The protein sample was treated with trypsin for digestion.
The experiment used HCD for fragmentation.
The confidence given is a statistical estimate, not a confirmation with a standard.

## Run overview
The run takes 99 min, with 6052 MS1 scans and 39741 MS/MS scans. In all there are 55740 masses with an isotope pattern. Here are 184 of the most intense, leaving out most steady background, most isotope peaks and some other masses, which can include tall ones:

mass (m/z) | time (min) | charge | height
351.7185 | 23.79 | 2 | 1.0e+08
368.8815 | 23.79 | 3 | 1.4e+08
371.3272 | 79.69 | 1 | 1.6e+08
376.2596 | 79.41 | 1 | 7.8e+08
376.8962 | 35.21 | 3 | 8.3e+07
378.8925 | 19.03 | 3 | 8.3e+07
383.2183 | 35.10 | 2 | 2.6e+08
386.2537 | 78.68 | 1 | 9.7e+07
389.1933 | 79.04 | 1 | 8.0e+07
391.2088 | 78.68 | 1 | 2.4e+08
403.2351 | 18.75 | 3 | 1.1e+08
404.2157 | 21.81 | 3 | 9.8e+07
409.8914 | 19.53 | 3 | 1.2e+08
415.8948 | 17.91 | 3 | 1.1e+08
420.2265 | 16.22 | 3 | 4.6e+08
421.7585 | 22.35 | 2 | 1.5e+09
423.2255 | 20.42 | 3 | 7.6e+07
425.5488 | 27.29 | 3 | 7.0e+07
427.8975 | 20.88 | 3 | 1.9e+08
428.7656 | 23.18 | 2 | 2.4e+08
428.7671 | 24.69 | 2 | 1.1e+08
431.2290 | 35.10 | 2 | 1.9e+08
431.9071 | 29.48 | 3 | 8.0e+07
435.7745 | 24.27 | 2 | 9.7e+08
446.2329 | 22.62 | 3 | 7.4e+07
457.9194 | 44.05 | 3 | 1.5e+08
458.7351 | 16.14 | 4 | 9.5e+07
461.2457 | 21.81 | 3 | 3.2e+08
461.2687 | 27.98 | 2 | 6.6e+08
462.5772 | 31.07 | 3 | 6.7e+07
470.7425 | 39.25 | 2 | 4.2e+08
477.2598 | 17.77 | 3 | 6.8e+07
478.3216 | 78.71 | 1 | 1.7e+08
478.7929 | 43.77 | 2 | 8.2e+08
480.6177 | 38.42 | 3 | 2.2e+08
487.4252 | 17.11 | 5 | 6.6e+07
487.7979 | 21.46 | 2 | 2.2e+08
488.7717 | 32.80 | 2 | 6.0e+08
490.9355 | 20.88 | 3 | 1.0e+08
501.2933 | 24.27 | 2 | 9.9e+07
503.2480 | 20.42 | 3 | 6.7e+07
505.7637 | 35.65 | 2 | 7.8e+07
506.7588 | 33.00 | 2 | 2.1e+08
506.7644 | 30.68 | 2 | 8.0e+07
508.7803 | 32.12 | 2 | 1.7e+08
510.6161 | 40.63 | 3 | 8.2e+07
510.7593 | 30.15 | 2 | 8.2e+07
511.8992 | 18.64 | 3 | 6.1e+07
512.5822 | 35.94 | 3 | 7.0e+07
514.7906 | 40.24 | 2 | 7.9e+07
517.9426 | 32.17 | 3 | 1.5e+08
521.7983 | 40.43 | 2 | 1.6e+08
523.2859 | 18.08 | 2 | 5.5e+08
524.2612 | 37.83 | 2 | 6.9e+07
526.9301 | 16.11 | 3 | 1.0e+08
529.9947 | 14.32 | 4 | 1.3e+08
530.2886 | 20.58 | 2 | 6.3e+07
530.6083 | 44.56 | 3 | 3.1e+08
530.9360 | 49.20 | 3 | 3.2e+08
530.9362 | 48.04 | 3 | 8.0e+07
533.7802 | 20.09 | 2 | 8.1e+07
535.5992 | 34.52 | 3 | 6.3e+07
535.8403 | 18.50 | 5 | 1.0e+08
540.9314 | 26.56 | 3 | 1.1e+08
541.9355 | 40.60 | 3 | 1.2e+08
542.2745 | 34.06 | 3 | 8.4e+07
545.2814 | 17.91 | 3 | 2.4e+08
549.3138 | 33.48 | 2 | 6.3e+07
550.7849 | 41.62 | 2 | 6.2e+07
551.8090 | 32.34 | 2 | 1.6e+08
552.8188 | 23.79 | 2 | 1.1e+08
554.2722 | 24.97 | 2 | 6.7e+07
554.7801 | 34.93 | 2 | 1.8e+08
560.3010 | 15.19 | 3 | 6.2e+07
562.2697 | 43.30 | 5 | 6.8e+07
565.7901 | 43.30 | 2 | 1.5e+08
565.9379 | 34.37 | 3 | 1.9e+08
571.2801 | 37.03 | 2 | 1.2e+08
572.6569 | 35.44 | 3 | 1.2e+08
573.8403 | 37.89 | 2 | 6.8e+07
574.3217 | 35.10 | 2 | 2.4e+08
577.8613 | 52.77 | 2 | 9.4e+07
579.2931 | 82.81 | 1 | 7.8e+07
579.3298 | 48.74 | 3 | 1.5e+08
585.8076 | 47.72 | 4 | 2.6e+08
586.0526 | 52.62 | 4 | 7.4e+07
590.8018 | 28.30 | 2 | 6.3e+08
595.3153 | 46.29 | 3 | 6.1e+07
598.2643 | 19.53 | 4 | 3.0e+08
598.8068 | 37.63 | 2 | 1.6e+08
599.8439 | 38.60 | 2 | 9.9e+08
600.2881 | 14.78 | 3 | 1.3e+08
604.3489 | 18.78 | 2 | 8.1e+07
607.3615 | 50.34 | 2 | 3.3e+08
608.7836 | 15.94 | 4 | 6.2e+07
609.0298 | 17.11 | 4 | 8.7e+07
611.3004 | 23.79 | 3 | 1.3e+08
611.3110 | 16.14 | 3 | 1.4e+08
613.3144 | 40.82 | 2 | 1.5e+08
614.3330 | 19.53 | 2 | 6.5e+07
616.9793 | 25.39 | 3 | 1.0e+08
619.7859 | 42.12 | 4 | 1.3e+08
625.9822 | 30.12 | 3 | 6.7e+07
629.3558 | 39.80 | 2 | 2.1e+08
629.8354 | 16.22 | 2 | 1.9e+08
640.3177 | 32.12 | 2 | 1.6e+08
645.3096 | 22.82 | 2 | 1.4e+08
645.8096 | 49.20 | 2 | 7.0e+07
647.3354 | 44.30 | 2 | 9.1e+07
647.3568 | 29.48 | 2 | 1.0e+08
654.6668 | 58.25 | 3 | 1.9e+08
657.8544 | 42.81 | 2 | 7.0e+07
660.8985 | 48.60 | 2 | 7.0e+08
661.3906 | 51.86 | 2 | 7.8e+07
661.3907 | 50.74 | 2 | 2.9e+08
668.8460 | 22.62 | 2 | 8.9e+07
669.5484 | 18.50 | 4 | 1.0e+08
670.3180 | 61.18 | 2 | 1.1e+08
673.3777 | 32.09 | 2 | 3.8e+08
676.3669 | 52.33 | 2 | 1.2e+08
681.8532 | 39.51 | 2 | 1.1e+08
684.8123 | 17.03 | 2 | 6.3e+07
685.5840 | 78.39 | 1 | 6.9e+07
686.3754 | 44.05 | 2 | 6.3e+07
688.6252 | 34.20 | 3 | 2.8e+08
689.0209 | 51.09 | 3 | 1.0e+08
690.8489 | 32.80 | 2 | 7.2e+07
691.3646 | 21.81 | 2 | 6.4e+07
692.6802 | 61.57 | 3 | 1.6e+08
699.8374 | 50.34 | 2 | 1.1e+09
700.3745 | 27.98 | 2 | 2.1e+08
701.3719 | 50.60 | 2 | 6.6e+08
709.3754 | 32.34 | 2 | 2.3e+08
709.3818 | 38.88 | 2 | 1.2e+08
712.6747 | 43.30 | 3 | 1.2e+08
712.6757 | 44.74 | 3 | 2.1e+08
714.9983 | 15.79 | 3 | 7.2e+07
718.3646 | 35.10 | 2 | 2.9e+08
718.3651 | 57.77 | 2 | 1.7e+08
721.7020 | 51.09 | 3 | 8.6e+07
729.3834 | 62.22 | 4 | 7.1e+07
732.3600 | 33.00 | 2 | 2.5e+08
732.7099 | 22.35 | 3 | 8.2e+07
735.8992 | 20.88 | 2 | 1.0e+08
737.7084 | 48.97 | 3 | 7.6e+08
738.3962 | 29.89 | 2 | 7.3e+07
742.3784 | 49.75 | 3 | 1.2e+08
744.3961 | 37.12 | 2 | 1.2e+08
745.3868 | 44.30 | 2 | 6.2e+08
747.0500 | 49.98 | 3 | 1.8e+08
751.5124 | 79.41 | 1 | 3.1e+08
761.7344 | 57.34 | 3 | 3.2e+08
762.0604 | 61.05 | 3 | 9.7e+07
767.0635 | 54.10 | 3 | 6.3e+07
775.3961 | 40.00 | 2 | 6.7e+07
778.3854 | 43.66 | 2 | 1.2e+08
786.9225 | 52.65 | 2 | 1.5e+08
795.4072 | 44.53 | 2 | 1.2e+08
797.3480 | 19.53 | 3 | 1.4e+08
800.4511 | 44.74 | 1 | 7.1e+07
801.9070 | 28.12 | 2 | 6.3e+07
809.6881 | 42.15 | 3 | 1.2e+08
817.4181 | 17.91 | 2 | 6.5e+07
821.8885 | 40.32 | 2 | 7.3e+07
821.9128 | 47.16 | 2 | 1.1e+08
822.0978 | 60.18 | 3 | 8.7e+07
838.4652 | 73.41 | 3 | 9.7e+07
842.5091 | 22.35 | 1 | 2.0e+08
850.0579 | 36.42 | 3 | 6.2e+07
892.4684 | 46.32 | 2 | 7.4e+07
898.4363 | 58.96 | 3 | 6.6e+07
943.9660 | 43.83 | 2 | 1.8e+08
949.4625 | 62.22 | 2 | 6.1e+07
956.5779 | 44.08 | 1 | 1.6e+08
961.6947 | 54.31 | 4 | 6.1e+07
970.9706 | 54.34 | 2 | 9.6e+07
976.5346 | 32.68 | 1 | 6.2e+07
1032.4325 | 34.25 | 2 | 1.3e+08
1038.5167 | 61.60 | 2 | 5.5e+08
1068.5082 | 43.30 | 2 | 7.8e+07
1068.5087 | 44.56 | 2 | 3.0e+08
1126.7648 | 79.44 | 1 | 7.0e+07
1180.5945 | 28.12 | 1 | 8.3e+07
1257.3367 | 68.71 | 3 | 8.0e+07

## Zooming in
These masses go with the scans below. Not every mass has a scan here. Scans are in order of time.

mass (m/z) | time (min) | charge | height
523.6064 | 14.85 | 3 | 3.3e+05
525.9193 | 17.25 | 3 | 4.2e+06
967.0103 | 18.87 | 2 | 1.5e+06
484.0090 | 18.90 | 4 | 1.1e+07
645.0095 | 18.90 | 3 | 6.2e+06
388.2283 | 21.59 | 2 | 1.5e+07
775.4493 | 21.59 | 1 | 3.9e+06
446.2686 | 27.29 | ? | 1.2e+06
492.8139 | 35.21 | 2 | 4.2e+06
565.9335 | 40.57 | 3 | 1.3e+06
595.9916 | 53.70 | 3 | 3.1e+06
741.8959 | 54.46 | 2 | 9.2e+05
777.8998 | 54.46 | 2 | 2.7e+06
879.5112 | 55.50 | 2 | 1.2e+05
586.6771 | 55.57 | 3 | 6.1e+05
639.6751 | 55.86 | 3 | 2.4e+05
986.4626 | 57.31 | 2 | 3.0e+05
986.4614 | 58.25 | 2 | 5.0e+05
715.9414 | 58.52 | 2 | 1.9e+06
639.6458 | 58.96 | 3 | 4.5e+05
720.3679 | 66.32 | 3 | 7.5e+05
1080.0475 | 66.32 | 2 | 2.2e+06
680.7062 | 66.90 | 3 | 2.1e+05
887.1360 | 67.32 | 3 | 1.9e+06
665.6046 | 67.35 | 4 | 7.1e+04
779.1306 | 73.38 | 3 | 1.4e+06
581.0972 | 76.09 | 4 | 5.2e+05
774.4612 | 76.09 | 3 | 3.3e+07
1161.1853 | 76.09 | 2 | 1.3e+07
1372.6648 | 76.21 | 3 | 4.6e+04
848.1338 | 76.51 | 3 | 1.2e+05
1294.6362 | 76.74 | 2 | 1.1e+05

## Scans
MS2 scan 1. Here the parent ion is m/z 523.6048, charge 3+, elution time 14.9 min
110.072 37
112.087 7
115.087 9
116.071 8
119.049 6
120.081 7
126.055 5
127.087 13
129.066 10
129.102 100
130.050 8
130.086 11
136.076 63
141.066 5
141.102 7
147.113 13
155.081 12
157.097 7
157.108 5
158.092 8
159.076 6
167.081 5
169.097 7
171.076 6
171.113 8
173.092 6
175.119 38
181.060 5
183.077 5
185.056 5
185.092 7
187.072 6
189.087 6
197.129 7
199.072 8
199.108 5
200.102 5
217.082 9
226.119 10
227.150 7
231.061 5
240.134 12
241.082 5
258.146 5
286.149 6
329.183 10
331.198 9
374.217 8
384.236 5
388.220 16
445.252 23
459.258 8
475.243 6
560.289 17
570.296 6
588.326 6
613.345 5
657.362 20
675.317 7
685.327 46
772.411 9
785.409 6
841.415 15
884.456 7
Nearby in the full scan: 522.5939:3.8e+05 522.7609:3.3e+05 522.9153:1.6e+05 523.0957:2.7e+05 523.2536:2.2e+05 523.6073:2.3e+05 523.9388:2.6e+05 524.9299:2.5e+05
Top hit: RVQEGDVGAPTAGPSK (prob. 99%)
Interpreted peaks: 147.113 y1 +K | 331.198 y3 +PS | 388.220 y4 +G | 459.258 y5 +A | 657.362 y7 +PT | 329.183 y7^2 | 785.409 y9 +GA | 384.236 b3 +RVQ | 570.296 b5 +EG | 685.327 b6 +D | 841.415 b8 +VG | 129.102 y1-H2O | 130.086 y1-NH3 | 157.097 y3-H2O^2 | 120.081 b2-NH3^2 | 226.119 int(GAP) | 112.087 imm(R-NH3)

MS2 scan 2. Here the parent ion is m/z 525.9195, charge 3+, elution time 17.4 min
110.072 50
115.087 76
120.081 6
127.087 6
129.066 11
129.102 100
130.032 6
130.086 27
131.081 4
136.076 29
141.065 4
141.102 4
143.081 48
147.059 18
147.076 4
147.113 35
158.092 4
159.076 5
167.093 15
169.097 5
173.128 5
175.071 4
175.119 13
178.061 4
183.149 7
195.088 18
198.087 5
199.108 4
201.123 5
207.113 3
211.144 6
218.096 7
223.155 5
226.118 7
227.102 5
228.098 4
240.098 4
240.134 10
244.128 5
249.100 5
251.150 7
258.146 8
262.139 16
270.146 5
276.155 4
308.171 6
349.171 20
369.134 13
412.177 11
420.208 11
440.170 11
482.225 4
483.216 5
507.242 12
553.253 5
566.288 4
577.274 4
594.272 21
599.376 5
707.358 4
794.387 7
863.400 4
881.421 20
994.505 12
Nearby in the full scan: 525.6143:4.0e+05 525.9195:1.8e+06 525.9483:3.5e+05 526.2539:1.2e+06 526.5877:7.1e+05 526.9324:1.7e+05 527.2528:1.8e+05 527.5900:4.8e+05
Top hit: AAAC[+71.0371]GHLSSLSSASDK (prob. 70%)
Interpreted peaks: 147.113 y1 +K | 262.139 y2 +D | 349.171 y3 +S | 420.208 y4 +A | 507.242 y5 +S | 594.272 y6 +S | 707.358 y7 +L | 794.387 y8 +S | 881.421 y9 +S | 994.505 y10 +L | 566.288 y11^2 +H | 143.081 b2 +AA | 129.102 y1-H2O | 130.086 y1-NH3 | 244.128 y2-H2O | 115.087 a2 | 131.081 int(SA-CO) | 141.065 int(SA-H2O) | 147.076 int(SS-CO) | 159.076 int(SA) | 167.093 int(GH-CO) | 173.128 int(LS-CO) | 175.071 int(SS) | 195.088 int(GH) | 201.123 int(LS) | 223.155 int(HL-CO) | 251.150 int(HL) | 308.171 int(GHL) | 369.134 int(C[+71.0371]GH) | 440.170 int(AC[+71.0371]GH) | 110.072 imm(H)

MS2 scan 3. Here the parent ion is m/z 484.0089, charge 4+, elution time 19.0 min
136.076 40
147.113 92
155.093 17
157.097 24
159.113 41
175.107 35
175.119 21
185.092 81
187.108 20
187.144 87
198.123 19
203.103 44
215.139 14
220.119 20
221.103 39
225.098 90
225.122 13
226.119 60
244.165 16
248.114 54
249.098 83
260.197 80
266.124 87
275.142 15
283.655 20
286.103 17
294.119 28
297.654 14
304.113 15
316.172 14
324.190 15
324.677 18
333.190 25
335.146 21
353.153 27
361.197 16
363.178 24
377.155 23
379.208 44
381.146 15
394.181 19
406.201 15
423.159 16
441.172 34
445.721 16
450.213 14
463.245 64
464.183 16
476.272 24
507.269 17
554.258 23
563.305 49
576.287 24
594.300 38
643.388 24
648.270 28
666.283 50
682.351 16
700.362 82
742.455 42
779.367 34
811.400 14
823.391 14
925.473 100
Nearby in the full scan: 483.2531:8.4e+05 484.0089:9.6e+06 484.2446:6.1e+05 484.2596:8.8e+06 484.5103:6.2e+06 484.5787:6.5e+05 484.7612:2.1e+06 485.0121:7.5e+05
Top hit: LQHQSVTTLPQHSSEIK (prob. 99%)
Interpreted peaks: 147.113 y1 +K | 260.197 y2 +I | 476.272 y4 +SE | 563.305 y5 +S | 700.362 y6 +H | 925.473 y8 +PQ | 463.245 y8^2 | 379.208 b3 +LQH | 507.269 b4 +Q | 594.300 b5 +S | 297.654 b5^2 | 682.351 y6-H2O | 811.400 y7-NH3 | 406.201 y7-NH3^2 | 225.122 b2-NH3 | 361.197 b3-H2O | 576.287 b5-H2O | 286.103 int(SSE-H2O) | 304.113 int(SSE) | 363.178 int(PQH) | 394.181 int(QHQ) | 441.172 int(HSSE) | 450.213 int(PQHS) | 666.283 int(PQHSSE)

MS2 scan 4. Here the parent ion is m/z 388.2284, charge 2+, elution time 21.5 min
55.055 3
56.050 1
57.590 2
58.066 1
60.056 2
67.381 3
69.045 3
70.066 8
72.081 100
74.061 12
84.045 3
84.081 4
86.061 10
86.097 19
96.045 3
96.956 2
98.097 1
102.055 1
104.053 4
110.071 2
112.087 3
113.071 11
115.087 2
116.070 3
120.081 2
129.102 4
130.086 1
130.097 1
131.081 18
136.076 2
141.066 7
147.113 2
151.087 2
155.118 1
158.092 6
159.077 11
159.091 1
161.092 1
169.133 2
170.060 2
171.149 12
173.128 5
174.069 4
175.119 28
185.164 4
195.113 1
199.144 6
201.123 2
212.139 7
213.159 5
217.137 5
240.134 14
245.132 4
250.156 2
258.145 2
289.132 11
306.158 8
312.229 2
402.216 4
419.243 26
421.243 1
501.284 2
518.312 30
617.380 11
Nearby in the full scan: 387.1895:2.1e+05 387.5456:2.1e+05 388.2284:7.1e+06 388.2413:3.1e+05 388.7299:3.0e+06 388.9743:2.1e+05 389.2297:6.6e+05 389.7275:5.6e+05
Top hit: GTVVLMR (prob. 98%)
Interpreted peaks: 175.119 y1 +R | 306.158 y2 +M | 419.243 y3 +L | 518.312 y4 +V | 617.380 y5 +V | 159.077 b2 +GT | 258.145 b3 +V | 158.092 y1-NH3 | 289.132 y2-NH3 | 402.216 y3-NH3 | 501.284 y4-NH3 | 141.066 b2-H2O | 240.134 b3-H2O | 131.081 a2 | 171.149 int(VV-CO) | 173.128 int(TV-CO) | 185.164 int(VL-CO) | 199.144 int(VV) | 201.123 int(TV) | 213.159 int(VL) | 217.137 int(LM-CO) | 245.132 int(LM) | 312.229 int(VVL) | 72.081 imm(V) | 74.061 imm(T) | 86.097 imm(L/I) | 104.053 imm(M) | 112.087 imm(R-NH3)

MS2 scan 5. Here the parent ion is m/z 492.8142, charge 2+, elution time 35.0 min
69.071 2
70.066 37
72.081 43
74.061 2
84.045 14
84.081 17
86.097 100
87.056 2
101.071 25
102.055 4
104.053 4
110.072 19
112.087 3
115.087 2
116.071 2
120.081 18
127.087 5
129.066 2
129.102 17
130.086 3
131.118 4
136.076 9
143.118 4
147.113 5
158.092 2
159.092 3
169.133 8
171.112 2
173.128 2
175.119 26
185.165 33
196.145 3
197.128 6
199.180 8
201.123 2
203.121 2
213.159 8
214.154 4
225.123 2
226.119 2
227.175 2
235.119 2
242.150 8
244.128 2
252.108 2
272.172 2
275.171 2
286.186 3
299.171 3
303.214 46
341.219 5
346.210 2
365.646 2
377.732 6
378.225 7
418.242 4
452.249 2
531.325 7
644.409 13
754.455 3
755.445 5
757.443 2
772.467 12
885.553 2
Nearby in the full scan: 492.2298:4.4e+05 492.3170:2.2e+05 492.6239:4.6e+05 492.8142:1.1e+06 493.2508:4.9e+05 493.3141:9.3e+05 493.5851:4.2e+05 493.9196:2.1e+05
Top hit: VLQILDKR (prob. 99%)
Interpreted peaks: 175.119 y1 +R | 303.214 y2 +K | 418.242 y3 +D | 531.325 y4 +L | 644.409 y5 +I | 772.467 y6 +Q | 885.553 y7 +L | 213.159 b2 +VL | 341.219 b3 +Q | 158.092 y1-NH3 | 286.186 y2-NH3 | 754.455 y6-H2O | 755.445 y6-NH3 | 377.732 y6-H2O^2 | 378.225 y6-NH3^2 | 185.165 a2 | 199.180 int(IL-CO) | 214.154 int(LQ-CO) | 227.175 int(IL) | 242.150 int(LQ) | 244.128 int(DK) | 72.081 imm(V) | 84.045 imm(Q-NH3) | 84.081 imm(K-NH3) | 86.097 imm(L/I) | 101.071 imm(Q) | 112.087 imm(R-NH3)

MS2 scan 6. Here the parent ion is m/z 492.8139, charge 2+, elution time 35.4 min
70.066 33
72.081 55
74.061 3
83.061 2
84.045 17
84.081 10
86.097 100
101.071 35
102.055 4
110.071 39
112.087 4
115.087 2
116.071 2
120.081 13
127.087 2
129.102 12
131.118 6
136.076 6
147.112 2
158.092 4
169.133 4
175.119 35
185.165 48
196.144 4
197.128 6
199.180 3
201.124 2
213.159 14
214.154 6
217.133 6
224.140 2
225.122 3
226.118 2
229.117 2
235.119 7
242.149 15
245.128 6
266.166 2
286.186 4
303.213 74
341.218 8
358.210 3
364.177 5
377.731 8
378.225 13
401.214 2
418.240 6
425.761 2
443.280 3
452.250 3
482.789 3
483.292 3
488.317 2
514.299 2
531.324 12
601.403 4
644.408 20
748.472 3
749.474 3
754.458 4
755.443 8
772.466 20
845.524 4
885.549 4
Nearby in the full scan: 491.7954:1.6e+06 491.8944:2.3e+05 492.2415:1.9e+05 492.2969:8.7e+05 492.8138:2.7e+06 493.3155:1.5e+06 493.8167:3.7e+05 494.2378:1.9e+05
The same precursor as scan 5 and at about the same time. The peaks in common include that scan's b3, y1, y2, y3, y4, y5, y6 and y7.
Top hit: VLQILDKR (prob. 99%)
Interpreted peaks: 175.119 y1 +R | 303.213 y2 +K | 418.240 y3 +D | 531.324 y4 +L | 266.166 y4^2 | 644.408 y5 +I | 772.466 y6 +Q | 885.549 y7 +L | 443.280 y7^2 | 213.159 b2 +VL | 341.218 b3 +Q | 158.092 y1-NH3 | 286.186 y2-NH3 | 401.214 y3-NH3 | 514.299 y4-NH3 | 754.458 y6-H2O | 755.443 y6-NH3 | 377.731 y6-H2O^2 | 378.225 y6-NH3^2 | 185.165 a2 | 201.124 int(LD-CO) | 214.154 int(LQ-CO) | 229.117 int(LD) | 242.149 int(LQ) | 72.081 imm(V) | 84.045 imm(Q-NH3) | 84.081 imm(K-NH3) | 86.097 imm(L/I) | 101.071 imm(Q) | 112.087 imm(R-NH3)

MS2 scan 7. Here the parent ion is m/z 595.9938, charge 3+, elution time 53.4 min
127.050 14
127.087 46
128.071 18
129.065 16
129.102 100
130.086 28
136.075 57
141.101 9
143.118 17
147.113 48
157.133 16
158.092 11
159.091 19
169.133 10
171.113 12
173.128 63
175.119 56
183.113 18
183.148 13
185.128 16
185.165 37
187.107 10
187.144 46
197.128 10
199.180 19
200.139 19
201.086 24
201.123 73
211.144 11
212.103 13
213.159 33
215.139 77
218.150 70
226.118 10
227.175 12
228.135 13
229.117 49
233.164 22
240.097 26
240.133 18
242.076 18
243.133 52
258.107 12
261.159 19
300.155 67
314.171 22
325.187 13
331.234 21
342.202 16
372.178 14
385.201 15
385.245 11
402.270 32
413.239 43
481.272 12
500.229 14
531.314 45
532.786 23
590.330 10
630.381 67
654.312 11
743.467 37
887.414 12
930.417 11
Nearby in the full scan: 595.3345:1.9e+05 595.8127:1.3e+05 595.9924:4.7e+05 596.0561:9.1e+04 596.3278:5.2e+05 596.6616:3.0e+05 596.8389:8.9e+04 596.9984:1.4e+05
Top hit: no confident match

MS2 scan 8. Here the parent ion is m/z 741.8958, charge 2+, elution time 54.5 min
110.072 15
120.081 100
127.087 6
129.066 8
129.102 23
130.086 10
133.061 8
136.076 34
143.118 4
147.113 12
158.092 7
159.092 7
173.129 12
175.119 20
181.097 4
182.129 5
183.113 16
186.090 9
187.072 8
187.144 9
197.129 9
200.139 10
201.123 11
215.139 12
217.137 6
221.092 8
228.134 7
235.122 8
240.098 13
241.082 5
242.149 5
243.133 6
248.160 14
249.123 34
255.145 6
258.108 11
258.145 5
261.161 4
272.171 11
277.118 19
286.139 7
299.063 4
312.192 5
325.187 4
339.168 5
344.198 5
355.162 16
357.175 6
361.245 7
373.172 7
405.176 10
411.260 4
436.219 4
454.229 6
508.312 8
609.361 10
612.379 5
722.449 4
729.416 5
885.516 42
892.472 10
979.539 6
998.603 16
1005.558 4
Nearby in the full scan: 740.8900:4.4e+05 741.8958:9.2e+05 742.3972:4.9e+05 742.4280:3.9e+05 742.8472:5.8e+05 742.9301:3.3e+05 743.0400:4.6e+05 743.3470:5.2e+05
Top hit: FEQVEQLTFLTK (prob. 99%)
Interpreted peaks: 147.113 y1 +K | 248.160 y2 +T | 361.245 y3 +L | 508.312 y4 +F | 609.361 y5 +T | 722.449 y6 +L | 979.539 y8 +EQ | 277.118 b2 +FE | 405.176 b3 +Q | 129.102 y1-H2O | 130.086 y1-NH3 | 249.123 a2 | 339.168 int(EQV-H2O) | 357.175 int(EQV) | 120.081 imm(F)

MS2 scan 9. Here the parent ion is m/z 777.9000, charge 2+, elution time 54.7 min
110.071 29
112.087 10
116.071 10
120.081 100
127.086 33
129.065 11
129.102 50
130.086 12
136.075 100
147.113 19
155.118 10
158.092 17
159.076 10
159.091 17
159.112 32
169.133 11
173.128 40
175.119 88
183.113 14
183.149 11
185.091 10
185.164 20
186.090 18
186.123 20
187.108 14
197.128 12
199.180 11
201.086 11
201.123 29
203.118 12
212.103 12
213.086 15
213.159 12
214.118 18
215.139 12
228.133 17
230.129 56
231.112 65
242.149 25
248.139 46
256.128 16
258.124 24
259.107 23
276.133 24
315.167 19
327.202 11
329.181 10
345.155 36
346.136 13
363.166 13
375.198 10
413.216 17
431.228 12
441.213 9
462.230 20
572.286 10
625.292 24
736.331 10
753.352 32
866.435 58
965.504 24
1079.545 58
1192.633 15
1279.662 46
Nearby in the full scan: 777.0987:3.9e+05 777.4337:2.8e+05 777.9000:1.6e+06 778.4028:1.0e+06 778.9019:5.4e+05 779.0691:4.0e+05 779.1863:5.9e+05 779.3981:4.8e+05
Top hit: QFSINVLQYSAER (prob. 99%)
Interpreted peaks: 175.119 y1 +R | 375.198 y3 +AE | 462.230 y4 +S | 625.292 y5 +Y | 753.352 y6 +Q | 866.435 y7 +L | 965.504 y8 +V | 1079.545 y9 +N | 1192.633 y10 +I | 1279.662 y11 +S | 276.133 b2 +QF | 363.166 b3 +S | 158.092 y1-NH3 | 736.331 y6-NH3 | 258.124 b2-H2O | 259.107 b2-NH3 | 345.155 b3-H2O | 346.136 b3-NH3 | 572.286 b5-H2O | 248.139 a2 | 159.076 int(SA) | 173.128 int(SI-CO) | 183.113 int(SI-H2O) | 185.164 int(VL-CO) | 186.123 int(NV-CO) | 201.086 int(AE) | 201.123 int(SI) | 213.159 int(VL) | 214.118 int(NV) | 228.133 int(IN) | 242.149 int(LQ) | 315.167 int(SIN) | 327.202 int(INV) | 112.087 imm(R-NH3) | 120.081 imm(F) | 136.075 imm(Y)

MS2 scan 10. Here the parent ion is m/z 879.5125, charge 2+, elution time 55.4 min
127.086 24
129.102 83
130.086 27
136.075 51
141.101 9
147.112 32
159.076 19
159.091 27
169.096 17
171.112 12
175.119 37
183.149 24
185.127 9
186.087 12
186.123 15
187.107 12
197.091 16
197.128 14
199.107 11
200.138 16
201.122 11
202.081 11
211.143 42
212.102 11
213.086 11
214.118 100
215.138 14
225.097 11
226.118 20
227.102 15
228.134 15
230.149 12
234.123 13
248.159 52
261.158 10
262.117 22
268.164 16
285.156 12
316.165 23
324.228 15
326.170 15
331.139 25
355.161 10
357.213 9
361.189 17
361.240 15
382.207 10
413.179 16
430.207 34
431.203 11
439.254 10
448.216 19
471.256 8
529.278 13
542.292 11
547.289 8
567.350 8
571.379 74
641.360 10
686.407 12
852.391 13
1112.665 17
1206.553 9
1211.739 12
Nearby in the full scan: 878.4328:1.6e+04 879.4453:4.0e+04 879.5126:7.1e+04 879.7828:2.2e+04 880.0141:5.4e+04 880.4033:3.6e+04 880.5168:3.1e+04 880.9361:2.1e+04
Top hit: VNFSVVANLKDPLITK (prob. 99%)
Interpreted peaks: 147.112 y1 +K | 248.159 y2 +T | 361.240 y3 +I | 571.379 y5 +PL | 686.407 y6 +D | 1112.665 y10 | 1211.739 y11 +V | 214.118 b2 +VN | 361.189 b3 +F | 448.216 b4 +S | 547.289 b5 +V | 129.102 y1-H2O | 130.086 y1-NH3 | 230.149 y2-H2O | 197.091 b2-NH3 | 430.207 b4-H2O | 529.278 b5-H2O | 186.123 a2 | 285.156 int(VAN) | 324.228 int(PLI) | 326.170 int(DPL) | 357.213 int(LKD) | 439.254 int(DPLI) | 471.256 int(NLKD)

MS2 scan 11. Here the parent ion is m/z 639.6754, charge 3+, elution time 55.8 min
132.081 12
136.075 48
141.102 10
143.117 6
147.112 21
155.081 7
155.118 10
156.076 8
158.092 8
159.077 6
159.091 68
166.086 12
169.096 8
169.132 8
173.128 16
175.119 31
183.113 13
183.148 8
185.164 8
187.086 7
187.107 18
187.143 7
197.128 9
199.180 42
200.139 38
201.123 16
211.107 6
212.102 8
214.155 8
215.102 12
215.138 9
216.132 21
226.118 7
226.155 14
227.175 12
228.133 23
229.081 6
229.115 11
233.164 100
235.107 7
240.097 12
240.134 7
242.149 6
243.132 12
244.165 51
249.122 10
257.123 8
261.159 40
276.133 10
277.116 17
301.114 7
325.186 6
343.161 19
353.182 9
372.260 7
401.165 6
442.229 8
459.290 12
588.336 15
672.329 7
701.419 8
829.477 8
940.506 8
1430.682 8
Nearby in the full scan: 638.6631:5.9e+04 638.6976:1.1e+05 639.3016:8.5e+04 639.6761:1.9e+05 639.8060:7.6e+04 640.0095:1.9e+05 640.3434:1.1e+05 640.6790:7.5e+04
Top hit: FLIIDDGWQQIESKPK (prob. 99%)
Interpreted peaks: 147.112 y1 +K | 244.165 y2 +P | 372.260 y3 +K | 459.290 y4 +S | 588.336 y5 +E | 701.419 y6 +I | 829.477 y7 +Q | 1430.682 y12 | 261.159 b2 +FL | 226.155 y2-H2O | 940.506 y8-NH3 | 233.164 a2 | 401.165 int(IDDG) | 442.229 int(ESKP) | 159.091 imm(W)

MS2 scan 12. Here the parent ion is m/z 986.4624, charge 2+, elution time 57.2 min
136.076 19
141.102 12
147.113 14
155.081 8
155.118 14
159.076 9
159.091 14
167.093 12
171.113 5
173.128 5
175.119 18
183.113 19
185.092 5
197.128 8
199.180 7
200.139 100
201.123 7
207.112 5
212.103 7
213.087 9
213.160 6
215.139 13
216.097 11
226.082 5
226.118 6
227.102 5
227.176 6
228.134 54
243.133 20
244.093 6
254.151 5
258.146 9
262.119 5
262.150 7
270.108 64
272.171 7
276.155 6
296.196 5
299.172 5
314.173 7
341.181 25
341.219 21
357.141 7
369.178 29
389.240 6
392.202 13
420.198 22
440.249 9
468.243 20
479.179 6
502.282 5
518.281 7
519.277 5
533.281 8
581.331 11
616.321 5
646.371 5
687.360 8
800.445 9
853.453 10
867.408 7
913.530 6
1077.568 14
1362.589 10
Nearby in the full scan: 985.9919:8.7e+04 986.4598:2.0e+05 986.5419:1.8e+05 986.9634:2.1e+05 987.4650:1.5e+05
Top hit: NILEASFNTDYE[+57.0215]EIEK (prob. 35%)
Interpreted peaks: 147.113 y1 +K | 276.155 y2 +E | 389.240 y3 +I | 518.281 y4 +E | 867.408 y6 +YE[+57.0215] | 228.134 b2 +NI | 341.219 b3 +L | 258.146 y2-H2O | 200.139 a2 | 314.173 int(LEA) | 479.179 int(YE[+57.0215]E) | 136.076 imm(Y)

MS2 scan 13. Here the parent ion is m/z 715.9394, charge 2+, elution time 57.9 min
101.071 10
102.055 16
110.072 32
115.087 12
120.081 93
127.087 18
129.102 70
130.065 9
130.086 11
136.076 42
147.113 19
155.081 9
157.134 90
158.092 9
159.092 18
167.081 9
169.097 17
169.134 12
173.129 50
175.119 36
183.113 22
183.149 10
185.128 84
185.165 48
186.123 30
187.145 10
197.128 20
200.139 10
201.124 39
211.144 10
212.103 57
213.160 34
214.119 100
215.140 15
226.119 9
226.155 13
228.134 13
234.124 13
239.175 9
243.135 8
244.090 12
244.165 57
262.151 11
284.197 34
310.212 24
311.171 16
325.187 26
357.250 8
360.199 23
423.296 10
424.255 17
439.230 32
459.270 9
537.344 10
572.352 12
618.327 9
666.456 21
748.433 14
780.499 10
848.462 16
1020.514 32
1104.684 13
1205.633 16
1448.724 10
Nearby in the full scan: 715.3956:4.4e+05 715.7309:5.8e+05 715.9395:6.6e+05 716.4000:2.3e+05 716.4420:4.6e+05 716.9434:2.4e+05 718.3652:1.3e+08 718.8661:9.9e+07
Top hit: GGVLPNINPVLLPK (prob. 99%)
Interpreted peaks: 147.113 y1 +K | 244.165 y2 +P | 357.250 y3 +L | 666.456 y6 +PVL | 780.499 y7 +N | 1104.684 y10 +PNI | 214.119 b3 +GGV | 424.255 b5 +LP | 129.102 y1-H2O | 130.086 y1-NH3 | 226.155 y2-H2O | 186.123 a3
Further peaks fit a co-eluting peptide: AIVIVTVNEGKGDFELVGQR, charge 3, m/z 715.40; its peaks: 175.119 y1 | 185.128 b2 | 284.197 b3 | 360.199 y3 | 459.270 y4 | 572.352 y5 | 848.462 y7 | 1020.514 y9 | 1205.633 y11

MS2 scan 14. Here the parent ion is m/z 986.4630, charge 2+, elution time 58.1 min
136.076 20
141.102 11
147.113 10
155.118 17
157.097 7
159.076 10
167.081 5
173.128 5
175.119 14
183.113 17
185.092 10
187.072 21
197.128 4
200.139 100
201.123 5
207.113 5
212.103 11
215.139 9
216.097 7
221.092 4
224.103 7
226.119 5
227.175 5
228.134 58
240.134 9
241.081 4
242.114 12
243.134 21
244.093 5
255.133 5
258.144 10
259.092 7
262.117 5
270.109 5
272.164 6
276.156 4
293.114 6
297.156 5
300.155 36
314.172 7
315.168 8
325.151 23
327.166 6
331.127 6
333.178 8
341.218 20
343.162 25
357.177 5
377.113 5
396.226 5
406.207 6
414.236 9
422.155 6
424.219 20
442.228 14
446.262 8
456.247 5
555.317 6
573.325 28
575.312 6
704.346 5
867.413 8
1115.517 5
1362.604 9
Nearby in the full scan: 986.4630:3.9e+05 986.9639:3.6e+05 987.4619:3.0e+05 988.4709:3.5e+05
Top hit: NILEASFNTDYEEIE[+57.0215]K (prob. 70%)
Interpreted peaks: 147.113 y1 +K | 333.178 y2 +E[+57.0215] | 446.262 y3 +I | 704.346 y5 +EE | 867.413 y6 +Y | 228.134 b2 +NI | 341.218 b3 +L | 315.168 y2-H2O | 200.139 a2 | 314.172 int(LEA) | 331.127 int(NTD) | 422.155 int(YEE) | 136.076 imm(Y)

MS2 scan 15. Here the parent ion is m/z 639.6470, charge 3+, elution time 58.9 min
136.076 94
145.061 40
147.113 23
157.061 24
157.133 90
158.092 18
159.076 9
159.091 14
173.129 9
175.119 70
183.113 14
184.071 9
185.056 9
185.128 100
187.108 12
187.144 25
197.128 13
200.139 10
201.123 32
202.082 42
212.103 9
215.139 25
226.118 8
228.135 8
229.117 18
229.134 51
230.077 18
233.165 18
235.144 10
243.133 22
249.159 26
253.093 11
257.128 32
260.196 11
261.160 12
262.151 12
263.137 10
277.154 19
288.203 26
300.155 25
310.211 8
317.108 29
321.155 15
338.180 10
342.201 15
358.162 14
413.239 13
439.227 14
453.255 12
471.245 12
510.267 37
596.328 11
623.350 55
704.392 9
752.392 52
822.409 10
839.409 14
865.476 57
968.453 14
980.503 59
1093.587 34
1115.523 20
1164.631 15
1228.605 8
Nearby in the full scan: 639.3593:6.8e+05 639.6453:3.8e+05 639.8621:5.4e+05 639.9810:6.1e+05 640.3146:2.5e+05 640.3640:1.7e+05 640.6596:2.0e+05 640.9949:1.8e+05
Top hit: SGGDVYLAFNAHDYFLK (prob. 90%)
Interpreted peaks: 147.113 y1 +K | 260.196 y2 +L | 822.409 y6 | 145.061 b2 +SG | 202.082 b3 +G | 317.108 b4 +D | 277.154 y4-NH3^2 | 184.071 b3-H2O | 136.076 imm(Y)
Further peaks fit a co-eluting peptide: LALDIEIATYR, charge 2, m/z 639.36; its peaks: 175.119 y1 | 185.128 b2 | 338.180 y2 | 413.239 b4 | 439.227 y3 | 510.267 y4 | 623.350 y5 | 752.392 y6 | 865.476 y7 | 980.503 y8 | 1093.587 y9 | 1164.631 y10

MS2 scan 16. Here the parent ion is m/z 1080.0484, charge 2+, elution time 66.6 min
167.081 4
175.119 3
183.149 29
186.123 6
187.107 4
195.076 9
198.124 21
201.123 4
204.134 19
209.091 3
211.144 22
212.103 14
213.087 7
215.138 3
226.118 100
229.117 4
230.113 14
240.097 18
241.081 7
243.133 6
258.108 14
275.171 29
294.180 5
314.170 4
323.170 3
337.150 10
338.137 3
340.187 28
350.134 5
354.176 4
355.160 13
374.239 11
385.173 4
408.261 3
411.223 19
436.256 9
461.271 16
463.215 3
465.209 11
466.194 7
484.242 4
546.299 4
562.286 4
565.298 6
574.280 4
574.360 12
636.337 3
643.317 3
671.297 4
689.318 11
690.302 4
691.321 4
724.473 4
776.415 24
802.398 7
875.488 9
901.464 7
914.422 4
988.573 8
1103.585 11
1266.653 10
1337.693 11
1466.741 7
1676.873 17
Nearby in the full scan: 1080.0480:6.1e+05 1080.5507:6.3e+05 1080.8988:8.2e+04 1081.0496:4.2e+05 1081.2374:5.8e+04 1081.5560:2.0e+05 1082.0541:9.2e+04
Top hit: QEPQPLEAYDLVSDLSVAGK (prob. 99%)
Interpreted peaks: 204.134 y2 +GK | 275.171 y3 +A | 374.239 y4 +V | 461.271 y5 +S | 574.360 y6 +L | 776.415 y8 +SD | 875.488 y9 +V | 988.573 y10 +L | 1103.585 y11 +D | 1266.653 y12 +Y | 1337.693 y13 +A | 1466.741 y14 +E | 1676.873 y16 +PL | 258.108 b2 +QE | 355.160 b3 +P | 186.123 y2-H2O | 187.107 y2-NH3 | 240.097 b2-H2O | 241.081 b2-NH3 | 337.150 b3-H2O | 338.137 b3-NH3 | 465.209 b4-H2O | 466.194 b4-NH3 | 230.113 a2 | 183.149 int(PL-CO) | 198.124 int(PQ-CO) | 201.123 int(LS) | 211.144 int(PL) | 215.138 int(LE-CO) | 226.118 int(PQ) | 229.117 int(DL) | 243.133 int(LE) | 314.170 int(LEA) | 323.170 int(PQP) | 340.187 int(PLE) | 350.134 int(AYD) | 411.223 int(PLEA) | 436.256 int(PQPL) | 463.215 int(AYDL) | 565.298 int(PQPLE) | 636.337 int(PQPLEA) | 689.318 int(PLEAYD)

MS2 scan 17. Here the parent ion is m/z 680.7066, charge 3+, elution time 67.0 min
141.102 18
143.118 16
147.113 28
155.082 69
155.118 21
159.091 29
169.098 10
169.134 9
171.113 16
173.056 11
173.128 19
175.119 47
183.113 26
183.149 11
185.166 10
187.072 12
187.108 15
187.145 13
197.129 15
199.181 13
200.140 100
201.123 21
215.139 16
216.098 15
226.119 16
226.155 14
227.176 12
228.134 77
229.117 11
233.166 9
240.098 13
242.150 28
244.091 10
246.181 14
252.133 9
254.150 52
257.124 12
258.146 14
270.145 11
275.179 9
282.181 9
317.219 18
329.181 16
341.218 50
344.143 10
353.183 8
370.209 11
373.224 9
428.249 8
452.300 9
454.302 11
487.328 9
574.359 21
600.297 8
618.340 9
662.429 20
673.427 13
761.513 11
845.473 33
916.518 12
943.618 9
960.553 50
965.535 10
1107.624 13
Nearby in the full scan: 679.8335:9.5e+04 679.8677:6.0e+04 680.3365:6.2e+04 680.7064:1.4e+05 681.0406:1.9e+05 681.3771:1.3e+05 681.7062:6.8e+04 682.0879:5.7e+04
Top hit: NIIIQQLDDAAGDVSGLAVK (prob. 99%)
Interpreted peaks: 147.113 y1 +K | 246.181 y2 +V | 317.219 y3 +A | 487.328 y5 +GL | 574.359 y6 +S | 673.427 y7 +V | 845.473 y9 +GD | 916.518 y10 +A | 228.134 b2 +NI | 341.218 b3 +I | 454.302 b4 +I | 600.297 y13-H2O^2 | 200.140 a2 | 242.150 int(GLA) | 244.091 int(AGD) | 258.146 int(SGL) | 329.181 int(SGLA) | 344.143 int(LDD) | 370.209 int(IQQ)

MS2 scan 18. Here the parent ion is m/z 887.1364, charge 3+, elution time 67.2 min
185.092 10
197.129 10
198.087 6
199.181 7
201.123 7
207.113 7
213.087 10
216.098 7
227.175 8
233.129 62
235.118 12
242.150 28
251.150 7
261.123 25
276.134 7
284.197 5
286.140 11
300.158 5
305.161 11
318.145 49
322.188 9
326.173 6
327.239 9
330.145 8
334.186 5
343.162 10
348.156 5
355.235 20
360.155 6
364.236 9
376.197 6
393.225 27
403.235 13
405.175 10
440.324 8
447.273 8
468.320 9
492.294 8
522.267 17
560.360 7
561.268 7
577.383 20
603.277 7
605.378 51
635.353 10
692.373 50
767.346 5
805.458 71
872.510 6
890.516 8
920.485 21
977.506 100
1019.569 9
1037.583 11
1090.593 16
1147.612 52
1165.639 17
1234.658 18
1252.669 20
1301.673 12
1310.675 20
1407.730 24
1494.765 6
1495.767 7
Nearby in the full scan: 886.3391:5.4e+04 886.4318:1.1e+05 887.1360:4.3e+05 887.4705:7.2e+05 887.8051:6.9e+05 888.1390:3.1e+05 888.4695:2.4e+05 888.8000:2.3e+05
Top hit: AGILLHPTSFQSPYGIGDLGIEAFR (prob. 99%)
Interpreted peaks: 322.188 y2 +FR | 393.225 y3 +A | 522.267 y4 +E | 635.353 y5 +I | 692.373 y6 +G | 805.458 y7 +L | 403.235 y7^2 | 920.485 y8 +D | 977.506 y9 +G | 1090.593 y10 +I | 1147.612 y11 +G | 1310.675 y12 +Y | 1407.730 y13 +P | 1494.765 y14 +S | 242.150 b3 +AGI | 355.235 b4 +L | 468.320 b5 +L | 605.378 b6 +H | 890.516 b9 +PTS | 1037.583 b10 +F | 1165.639 b11 +Q | 1252.669 b12 +S | 305.161 y2-NH3 | 376.197 y3-NH3 | 1019.569 b10-H2O | 1234.658 b12-H2O | 1495.767 b14-NH3 | 327.239 a4 | 440.324 a5 | 577.383 a6 | 185.092 int(SP) | 198.087 int(QS-H2O) | 199.181 int(IL-CO) | 216.098 int(QS) | 227.175 int(IL) | 233.129 int(PY-CO) | 235.118 int(HP) | 251.150 int(LH) | 261.123 int(PY) | 276.134 int(FQ) | 284.197 int(GIL) | 286.140 int(PTS) | 300.158 int(GIE) | 318.145 int(PYG) | 330.145 int(SPY-H2O) | 343.162 int(GIGD) | 348.156 int(SPY) | 364.236 int(LLH) | 405.175 int(SPYG) | 561.268 int(PTSFQ) | 603.277 int(PYGIGD)

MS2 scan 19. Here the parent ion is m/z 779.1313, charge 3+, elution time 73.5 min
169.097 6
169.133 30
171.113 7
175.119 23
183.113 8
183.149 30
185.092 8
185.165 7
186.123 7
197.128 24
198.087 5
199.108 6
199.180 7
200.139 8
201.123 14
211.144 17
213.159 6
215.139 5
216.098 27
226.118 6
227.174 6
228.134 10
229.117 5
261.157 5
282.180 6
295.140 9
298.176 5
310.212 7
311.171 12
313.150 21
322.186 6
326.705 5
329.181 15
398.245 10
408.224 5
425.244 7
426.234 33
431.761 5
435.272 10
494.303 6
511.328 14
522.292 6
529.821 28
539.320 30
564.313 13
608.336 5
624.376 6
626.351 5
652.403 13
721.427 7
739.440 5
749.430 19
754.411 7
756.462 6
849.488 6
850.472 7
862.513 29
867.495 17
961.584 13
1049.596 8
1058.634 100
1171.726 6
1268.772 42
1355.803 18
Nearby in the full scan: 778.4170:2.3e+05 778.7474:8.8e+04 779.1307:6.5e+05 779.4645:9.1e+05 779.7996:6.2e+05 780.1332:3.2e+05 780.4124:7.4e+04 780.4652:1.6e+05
Top hit: LPTNILSQISPLPVLK[+57.0215]EIFR (prob. 75%)
Interpreted peaks: 175.119 y1 +R | 322.186 y2 +F | 435.272 y3 +I | 564.313 y4 +E | 749.430 y5 +K[+57.0215] | 862.513 y6 +L | 431.761 y6^2 | 961.584 y7 +V | 1058.634 y8 +P | 529.821 y8^2 | 1171.726 y9 +L | 1268.772 y10 +P | 1355.803 y11 +S | 211.144 b2 +LP | 426.234 b4 +TN | 539.320 b5 +I | 652.403 b6 +L | 739.440 b7 +S | 867.495 b8 +Q | 408.224 b4-H2O | 522.292 b5-NH3 | 721.427 b7-H2O | 849.488 b8-H2O | 850.472 b8-NH3 | 1049.596 b10-H2O | 183.149 a2 | 169.133 int(PV-CO) | 171.113 int(PT-CO) | 183.113 int(LS-H2O) | 185.092 int(SP) | 185.165 int(VL-CO) | 197.128 int(PV) | 198.087 int(TN-H2O) | 199.108 int(PT) | 199.180 int(IL-CO) | 200.139 int(NI-CO) | 201.123 int(LS) | 213.159 int(VL) | 216.098 int(TN) | 227.174 int(IL) | 228.134 int(NI) | 261.157 int(IF) | 295.140 int(PTN-H2O) | 298.176 int(ISP) | 310.212 int(LPV) | 311.171 int(TNI-H2O) | 313.150 int(PTN) | 329.181 int(TNI) | 624.376 int(PVLK[+57.0215]E) | 626.351 int(PTNILS)

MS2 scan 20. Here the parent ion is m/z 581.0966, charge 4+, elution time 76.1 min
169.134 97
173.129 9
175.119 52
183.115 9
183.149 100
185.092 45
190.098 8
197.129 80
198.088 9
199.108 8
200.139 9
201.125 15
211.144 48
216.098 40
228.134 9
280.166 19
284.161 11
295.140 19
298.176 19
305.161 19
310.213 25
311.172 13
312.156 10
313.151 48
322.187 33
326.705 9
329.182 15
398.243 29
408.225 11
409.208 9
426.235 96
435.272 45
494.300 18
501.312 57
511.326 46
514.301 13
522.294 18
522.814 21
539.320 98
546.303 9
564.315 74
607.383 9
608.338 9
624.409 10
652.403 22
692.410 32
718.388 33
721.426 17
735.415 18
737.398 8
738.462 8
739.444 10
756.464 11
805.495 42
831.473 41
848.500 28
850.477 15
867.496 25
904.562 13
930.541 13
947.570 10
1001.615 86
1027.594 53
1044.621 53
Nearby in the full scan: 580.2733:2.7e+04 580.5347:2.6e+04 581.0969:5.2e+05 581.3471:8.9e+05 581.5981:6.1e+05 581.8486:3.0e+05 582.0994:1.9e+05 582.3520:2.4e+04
Top hit: LPTNILSQISPLPVLK[+43.0058]EIFR (prob. 90%)
Interpreted peaks: 175.119 y1 +R | 322.187 y2 +F | 435.272 y3 +I | 564.315 y4 +E | 735.415 y5 +K[+43.0058] | 848.500 y6 +L | 947.570 y7 +V | 1044.621 y8 +P | 522.814 y8^2 | 211.144 b2 +LP | 426.235 b4 +TN | 539.320 b5 +I | 652.403 b6 +L | 867.496 b8 +SQ | 305.161 y2-NH3 | 546.303 y4-H2O | 718.388 y5-NH3 | 831.473 y6-NH3 | 930.541 y7-NH3 | 1027.594 y8-NH3 | 514.301 y8-NH3^2 | 408.225 b4-H2O | 409.208 b4-NH3 | 522.294 b5-NH3 | 721.426 b7-H2O | 183.149 a2 | 398.243 a4 | 511.326 a5 | 624.409 a6 | 169.134 int(PV-CO) | 173.129 int(LS-CO) | 183.115 int(LS-H2O) | 185.092 int(SP) | 197.129 int(PV) | 198.088 int(TN-H2O) | 199.108 int(PT) | 200.139 int(NI-CO) | 201.125 int(LS) | 216.098 int(TN) | 228.134 int(NI) | 280.166 int(ISP-H2O) | 295.140 int(PTN-H2O) | 298.176 int(ISP) | 310.213 int(LPV) | 311.172 int(TNI-H2O) | 313.151 int(PTN) | 329.182 int(TNI)

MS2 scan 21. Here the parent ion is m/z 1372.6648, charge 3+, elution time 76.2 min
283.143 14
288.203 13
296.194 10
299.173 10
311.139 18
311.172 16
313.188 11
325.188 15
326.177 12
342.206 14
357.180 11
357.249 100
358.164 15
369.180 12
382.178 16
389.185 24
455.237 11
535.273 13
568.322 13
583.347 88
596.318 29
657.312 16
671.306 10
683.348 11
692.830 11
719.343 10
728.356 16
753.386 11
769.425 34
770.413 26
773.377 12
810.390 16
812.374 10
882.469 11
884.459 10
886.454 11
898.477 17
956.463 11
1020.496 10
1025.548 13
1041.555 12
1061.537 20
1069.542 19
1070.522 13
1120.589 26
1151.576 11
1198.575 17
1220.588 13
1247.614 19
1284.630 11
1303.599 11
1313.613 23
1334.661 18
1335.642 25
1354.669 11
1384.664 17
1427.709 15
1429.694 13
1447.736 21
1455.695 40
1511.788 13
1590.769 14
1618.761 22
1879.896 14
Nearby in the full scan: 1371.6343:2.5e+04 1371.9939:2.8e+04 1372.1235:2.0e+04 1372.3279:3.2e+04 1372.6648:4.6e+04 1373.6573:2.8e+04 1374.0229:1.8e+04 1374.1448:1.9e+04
Top hit: RDPNISSWLEDAAYFAAIDDSLNTLSWYEWPEPLK isolated at M+3 (prob. 98%)
Interpreted peaks: 357.249 y3 +PLK | 583.347 y5 +PE | 769.425 y6 +W | 898.477 y7 +E | 1061.537 y8 +Y | 1247.614 y9 +W | 1334.661 y10 +S | 1447.736 y11 +L | 596.318 b5 | 683.348 b6 +S | 956.463 b8 +SW | 1069.542 b9 +L | 535.273 b9^2 | 1198.575 b10 +E | 1313.613 b11 +D | 657.312 b11^2 | 1384.664 b12 +A | 692.830 b12^2 | 1455.695 b13 +A | 728.356 b13^2 | 1618.761 b14 +Y | 1429.694 y11-H2O | 719.343 b13-H2O^2 | 568.322 a5 | 1041.555 a9 | 1590.769 a14 | 283.143 int(YF-CO) | 311.139 int(YF) | 325.188 int(PNI) | 358.164 int(LED) | 382.178 int(AYF)

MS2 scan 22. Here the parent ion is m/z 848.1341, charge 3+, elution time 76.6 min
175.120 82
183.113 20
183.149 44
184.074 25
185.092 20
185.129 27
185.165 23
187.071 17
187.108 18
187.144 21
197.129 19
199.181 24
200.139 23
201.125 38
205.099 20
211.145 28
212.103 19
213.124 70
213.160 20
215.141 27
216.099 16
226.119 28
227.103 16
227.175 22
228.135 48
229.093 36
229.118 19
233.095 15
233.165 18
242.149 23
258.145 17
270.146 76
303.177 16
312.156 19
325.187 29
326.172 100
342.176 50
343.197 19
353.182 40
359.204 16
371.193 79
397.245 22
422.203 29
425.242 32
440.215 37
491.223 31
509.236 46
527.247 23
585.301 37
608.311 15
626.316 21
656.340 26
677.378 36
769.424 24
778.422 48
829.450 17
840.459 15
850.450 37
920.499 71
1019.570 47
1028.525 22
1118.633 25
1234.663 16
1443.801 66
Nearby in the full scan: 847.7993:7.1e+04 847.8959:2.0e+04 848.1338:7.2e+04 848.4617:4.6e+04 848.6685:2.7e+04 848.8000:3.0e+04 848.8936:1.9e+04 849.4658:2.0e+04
Top hit: TMFGIAVVPSVLLALGMAIAPESPR isolated at M+2 (prob. 80%)
Interpreted peaks: 175.120 y1 +R | 359.204 y3 +SP | 585.301 y5 +PE | 656.340 y6 +A | 769.424 y7 +I | 840.459 y8 +A | 1028.525 y10 +GM | 233.095 b2 +TM | 342.176 y3-NH3 | 205.099 a2

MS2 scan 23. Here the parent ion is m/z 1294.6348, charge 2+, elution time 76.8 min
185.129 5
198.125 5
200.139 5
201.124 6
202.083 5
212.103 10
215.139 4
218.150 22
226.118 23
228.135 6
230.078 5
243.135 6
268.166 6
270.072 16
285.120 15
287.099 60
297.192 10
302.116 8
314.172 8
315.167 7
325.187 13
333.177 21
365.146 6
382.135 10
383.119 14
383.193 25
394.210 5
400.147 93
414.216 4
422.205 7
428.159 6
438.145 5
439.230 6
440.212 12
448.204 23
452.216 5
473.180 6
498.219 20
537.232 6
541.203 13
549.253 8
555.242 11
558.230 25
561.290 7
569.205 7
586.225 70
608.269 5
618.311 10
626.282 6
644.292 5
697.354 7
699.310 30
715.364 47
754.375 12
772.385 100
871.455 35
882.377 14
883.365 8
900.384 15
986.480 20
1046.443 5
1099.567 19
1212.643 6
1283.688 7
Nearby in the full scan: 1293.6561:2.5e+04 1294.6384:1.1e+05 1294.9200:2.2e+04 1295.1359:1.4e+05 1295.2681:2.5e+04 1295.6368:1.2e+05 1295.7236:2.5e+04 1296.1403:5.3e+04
Top hit: [+42.0106]-AGNDWLNSYLEAILDVGPGLDDAK (prob. 99%)
Interpreted peaks: 218.150 y2 +AK | 333.177 y3 +D | 448.204 y4 +D | 561.290 y5 +L | 618.311 y6 +G | 715.364 y7 +P | 772.385 y8 +G | 871.455 y9 +V | 986.480 y10 +D | 1099.567 y11 +L | 1212.643 y12 +I | 1283.688 y13 +A | 285.120 b3 +[+42.0106]-AGN | 400.147 b4 +D | 586.225 b5 +W | 699.310 b6 +L | 900.384 b8 +NS | 200.139 y2-H2O | 201.124 y2-NH3 | 315.167 y3-H2O | 697.354 y7-H2O | 754.375 y8-H2O | 382.135 b4-H2O | 383.119 b4-NH3 | 569.205 b5-NH3 | 882.377 b8-H2O | 883.365 b8-NH3 | 558.230 a5 | 185.129 int(AI) | 202.083 int(NS) | 212.103 int(GPG) | 215.139 int(LE-CO) | 228.135 int(LN) | 230.078 int(ND) | 243.135 int(LE) | 268.166 int(PGL) | 287.099 int(GND) | 302.116 int(DW) | 314.172 int(LEA) | 325.187 int(GPGL) | 365.146 int(NSY) | 383.193 int(PGLD) | 414.216 int(WLN) | 473.180 int(GNDW) | 498.219 int(PGLDD)

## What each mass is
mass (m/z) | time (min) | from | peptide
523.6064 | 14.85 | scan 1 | RVQEGDVGAPTAGPSK
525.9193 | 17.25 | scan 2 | AAAC[+71.0371]GHLSSLSSASDK (uncertain)
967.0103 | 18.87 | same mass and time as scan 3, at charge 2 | LQHQSVTTLPQHSSEIK
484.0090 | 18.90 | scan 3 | LQHQSVTTLPQHSSEIK
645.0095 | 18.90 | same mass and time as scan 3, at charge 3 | LQHQSVTTLPQHSSEIK
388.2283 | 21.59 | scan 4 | GTVVLMR
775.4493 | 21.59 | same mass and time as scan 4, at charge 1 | GTVVLMR
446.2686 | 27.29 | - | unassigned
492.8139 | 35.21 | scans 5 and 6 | VLQILDKR
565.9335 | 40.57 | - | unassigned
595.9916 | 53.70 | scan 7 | unassigned
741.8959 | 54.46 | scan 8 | FEQVEQLTFLTK
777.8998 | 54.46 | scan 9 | QFSINVLQYSAER
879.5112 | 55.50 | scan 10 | VNFSVVANLKDPLITK
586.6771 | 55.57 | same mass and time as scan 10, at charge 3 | VNFSVVANLKDPLITK
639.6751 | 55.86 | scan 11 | FLIIDDGWQQIESKPK
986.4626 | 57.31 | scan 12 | NILEASFNTDYE[+57.0215]EIEK (only a guess)
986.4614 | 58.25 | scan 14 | NILEASFNTDYEEIE[+57.0215]K (uncertain)
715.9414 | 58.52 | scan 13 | GGVLPNINPVLLPK
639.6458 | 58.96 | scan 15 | SGGDVYLAFNAHDYFLK
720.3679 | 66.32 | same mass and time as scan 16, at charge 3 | QEPQPLEAYDLVSDLSVAGK
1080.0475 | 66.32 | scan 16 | QEPQPLEAYDLVSDLSVAGK
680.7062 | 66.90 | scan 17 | NIIIQQLDDAAGDVSGLAVK
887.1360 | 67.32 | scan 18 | AGILLHPTSFQSPYGIGDLGIEAFR
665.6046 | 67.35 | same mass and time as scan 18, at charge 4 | AGILLHPTSFQSPYGIGDLGIEAFR
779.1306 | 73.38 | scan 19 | LPTNILSQISPLPVLK[+57.0215]EIFR (uncertain)
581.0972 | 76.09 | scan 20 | LPTNILSQISPLPVLK[+43.0058]EIFR
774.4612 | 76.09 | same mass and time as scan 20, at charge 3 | LPTNILSQISPLPVLK[+43.0058]EIFR
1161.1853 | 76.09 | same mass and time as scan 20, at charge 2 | LPTNILSQISPLPVLK[+43.0058]EIFR
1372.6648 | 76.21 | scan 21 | RDPNISSWLEDAAYFAAIDDSLNTLSWYEWPEPLK isolated at M+3
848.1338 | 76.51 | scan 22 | TMFGIAVVPSVLLALGMAIAPESPR isolated at M+2 (uncertain)
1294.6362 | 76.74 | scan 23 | [+42.0106]-AGNDWLNSYLEAILDVGPGLDDAK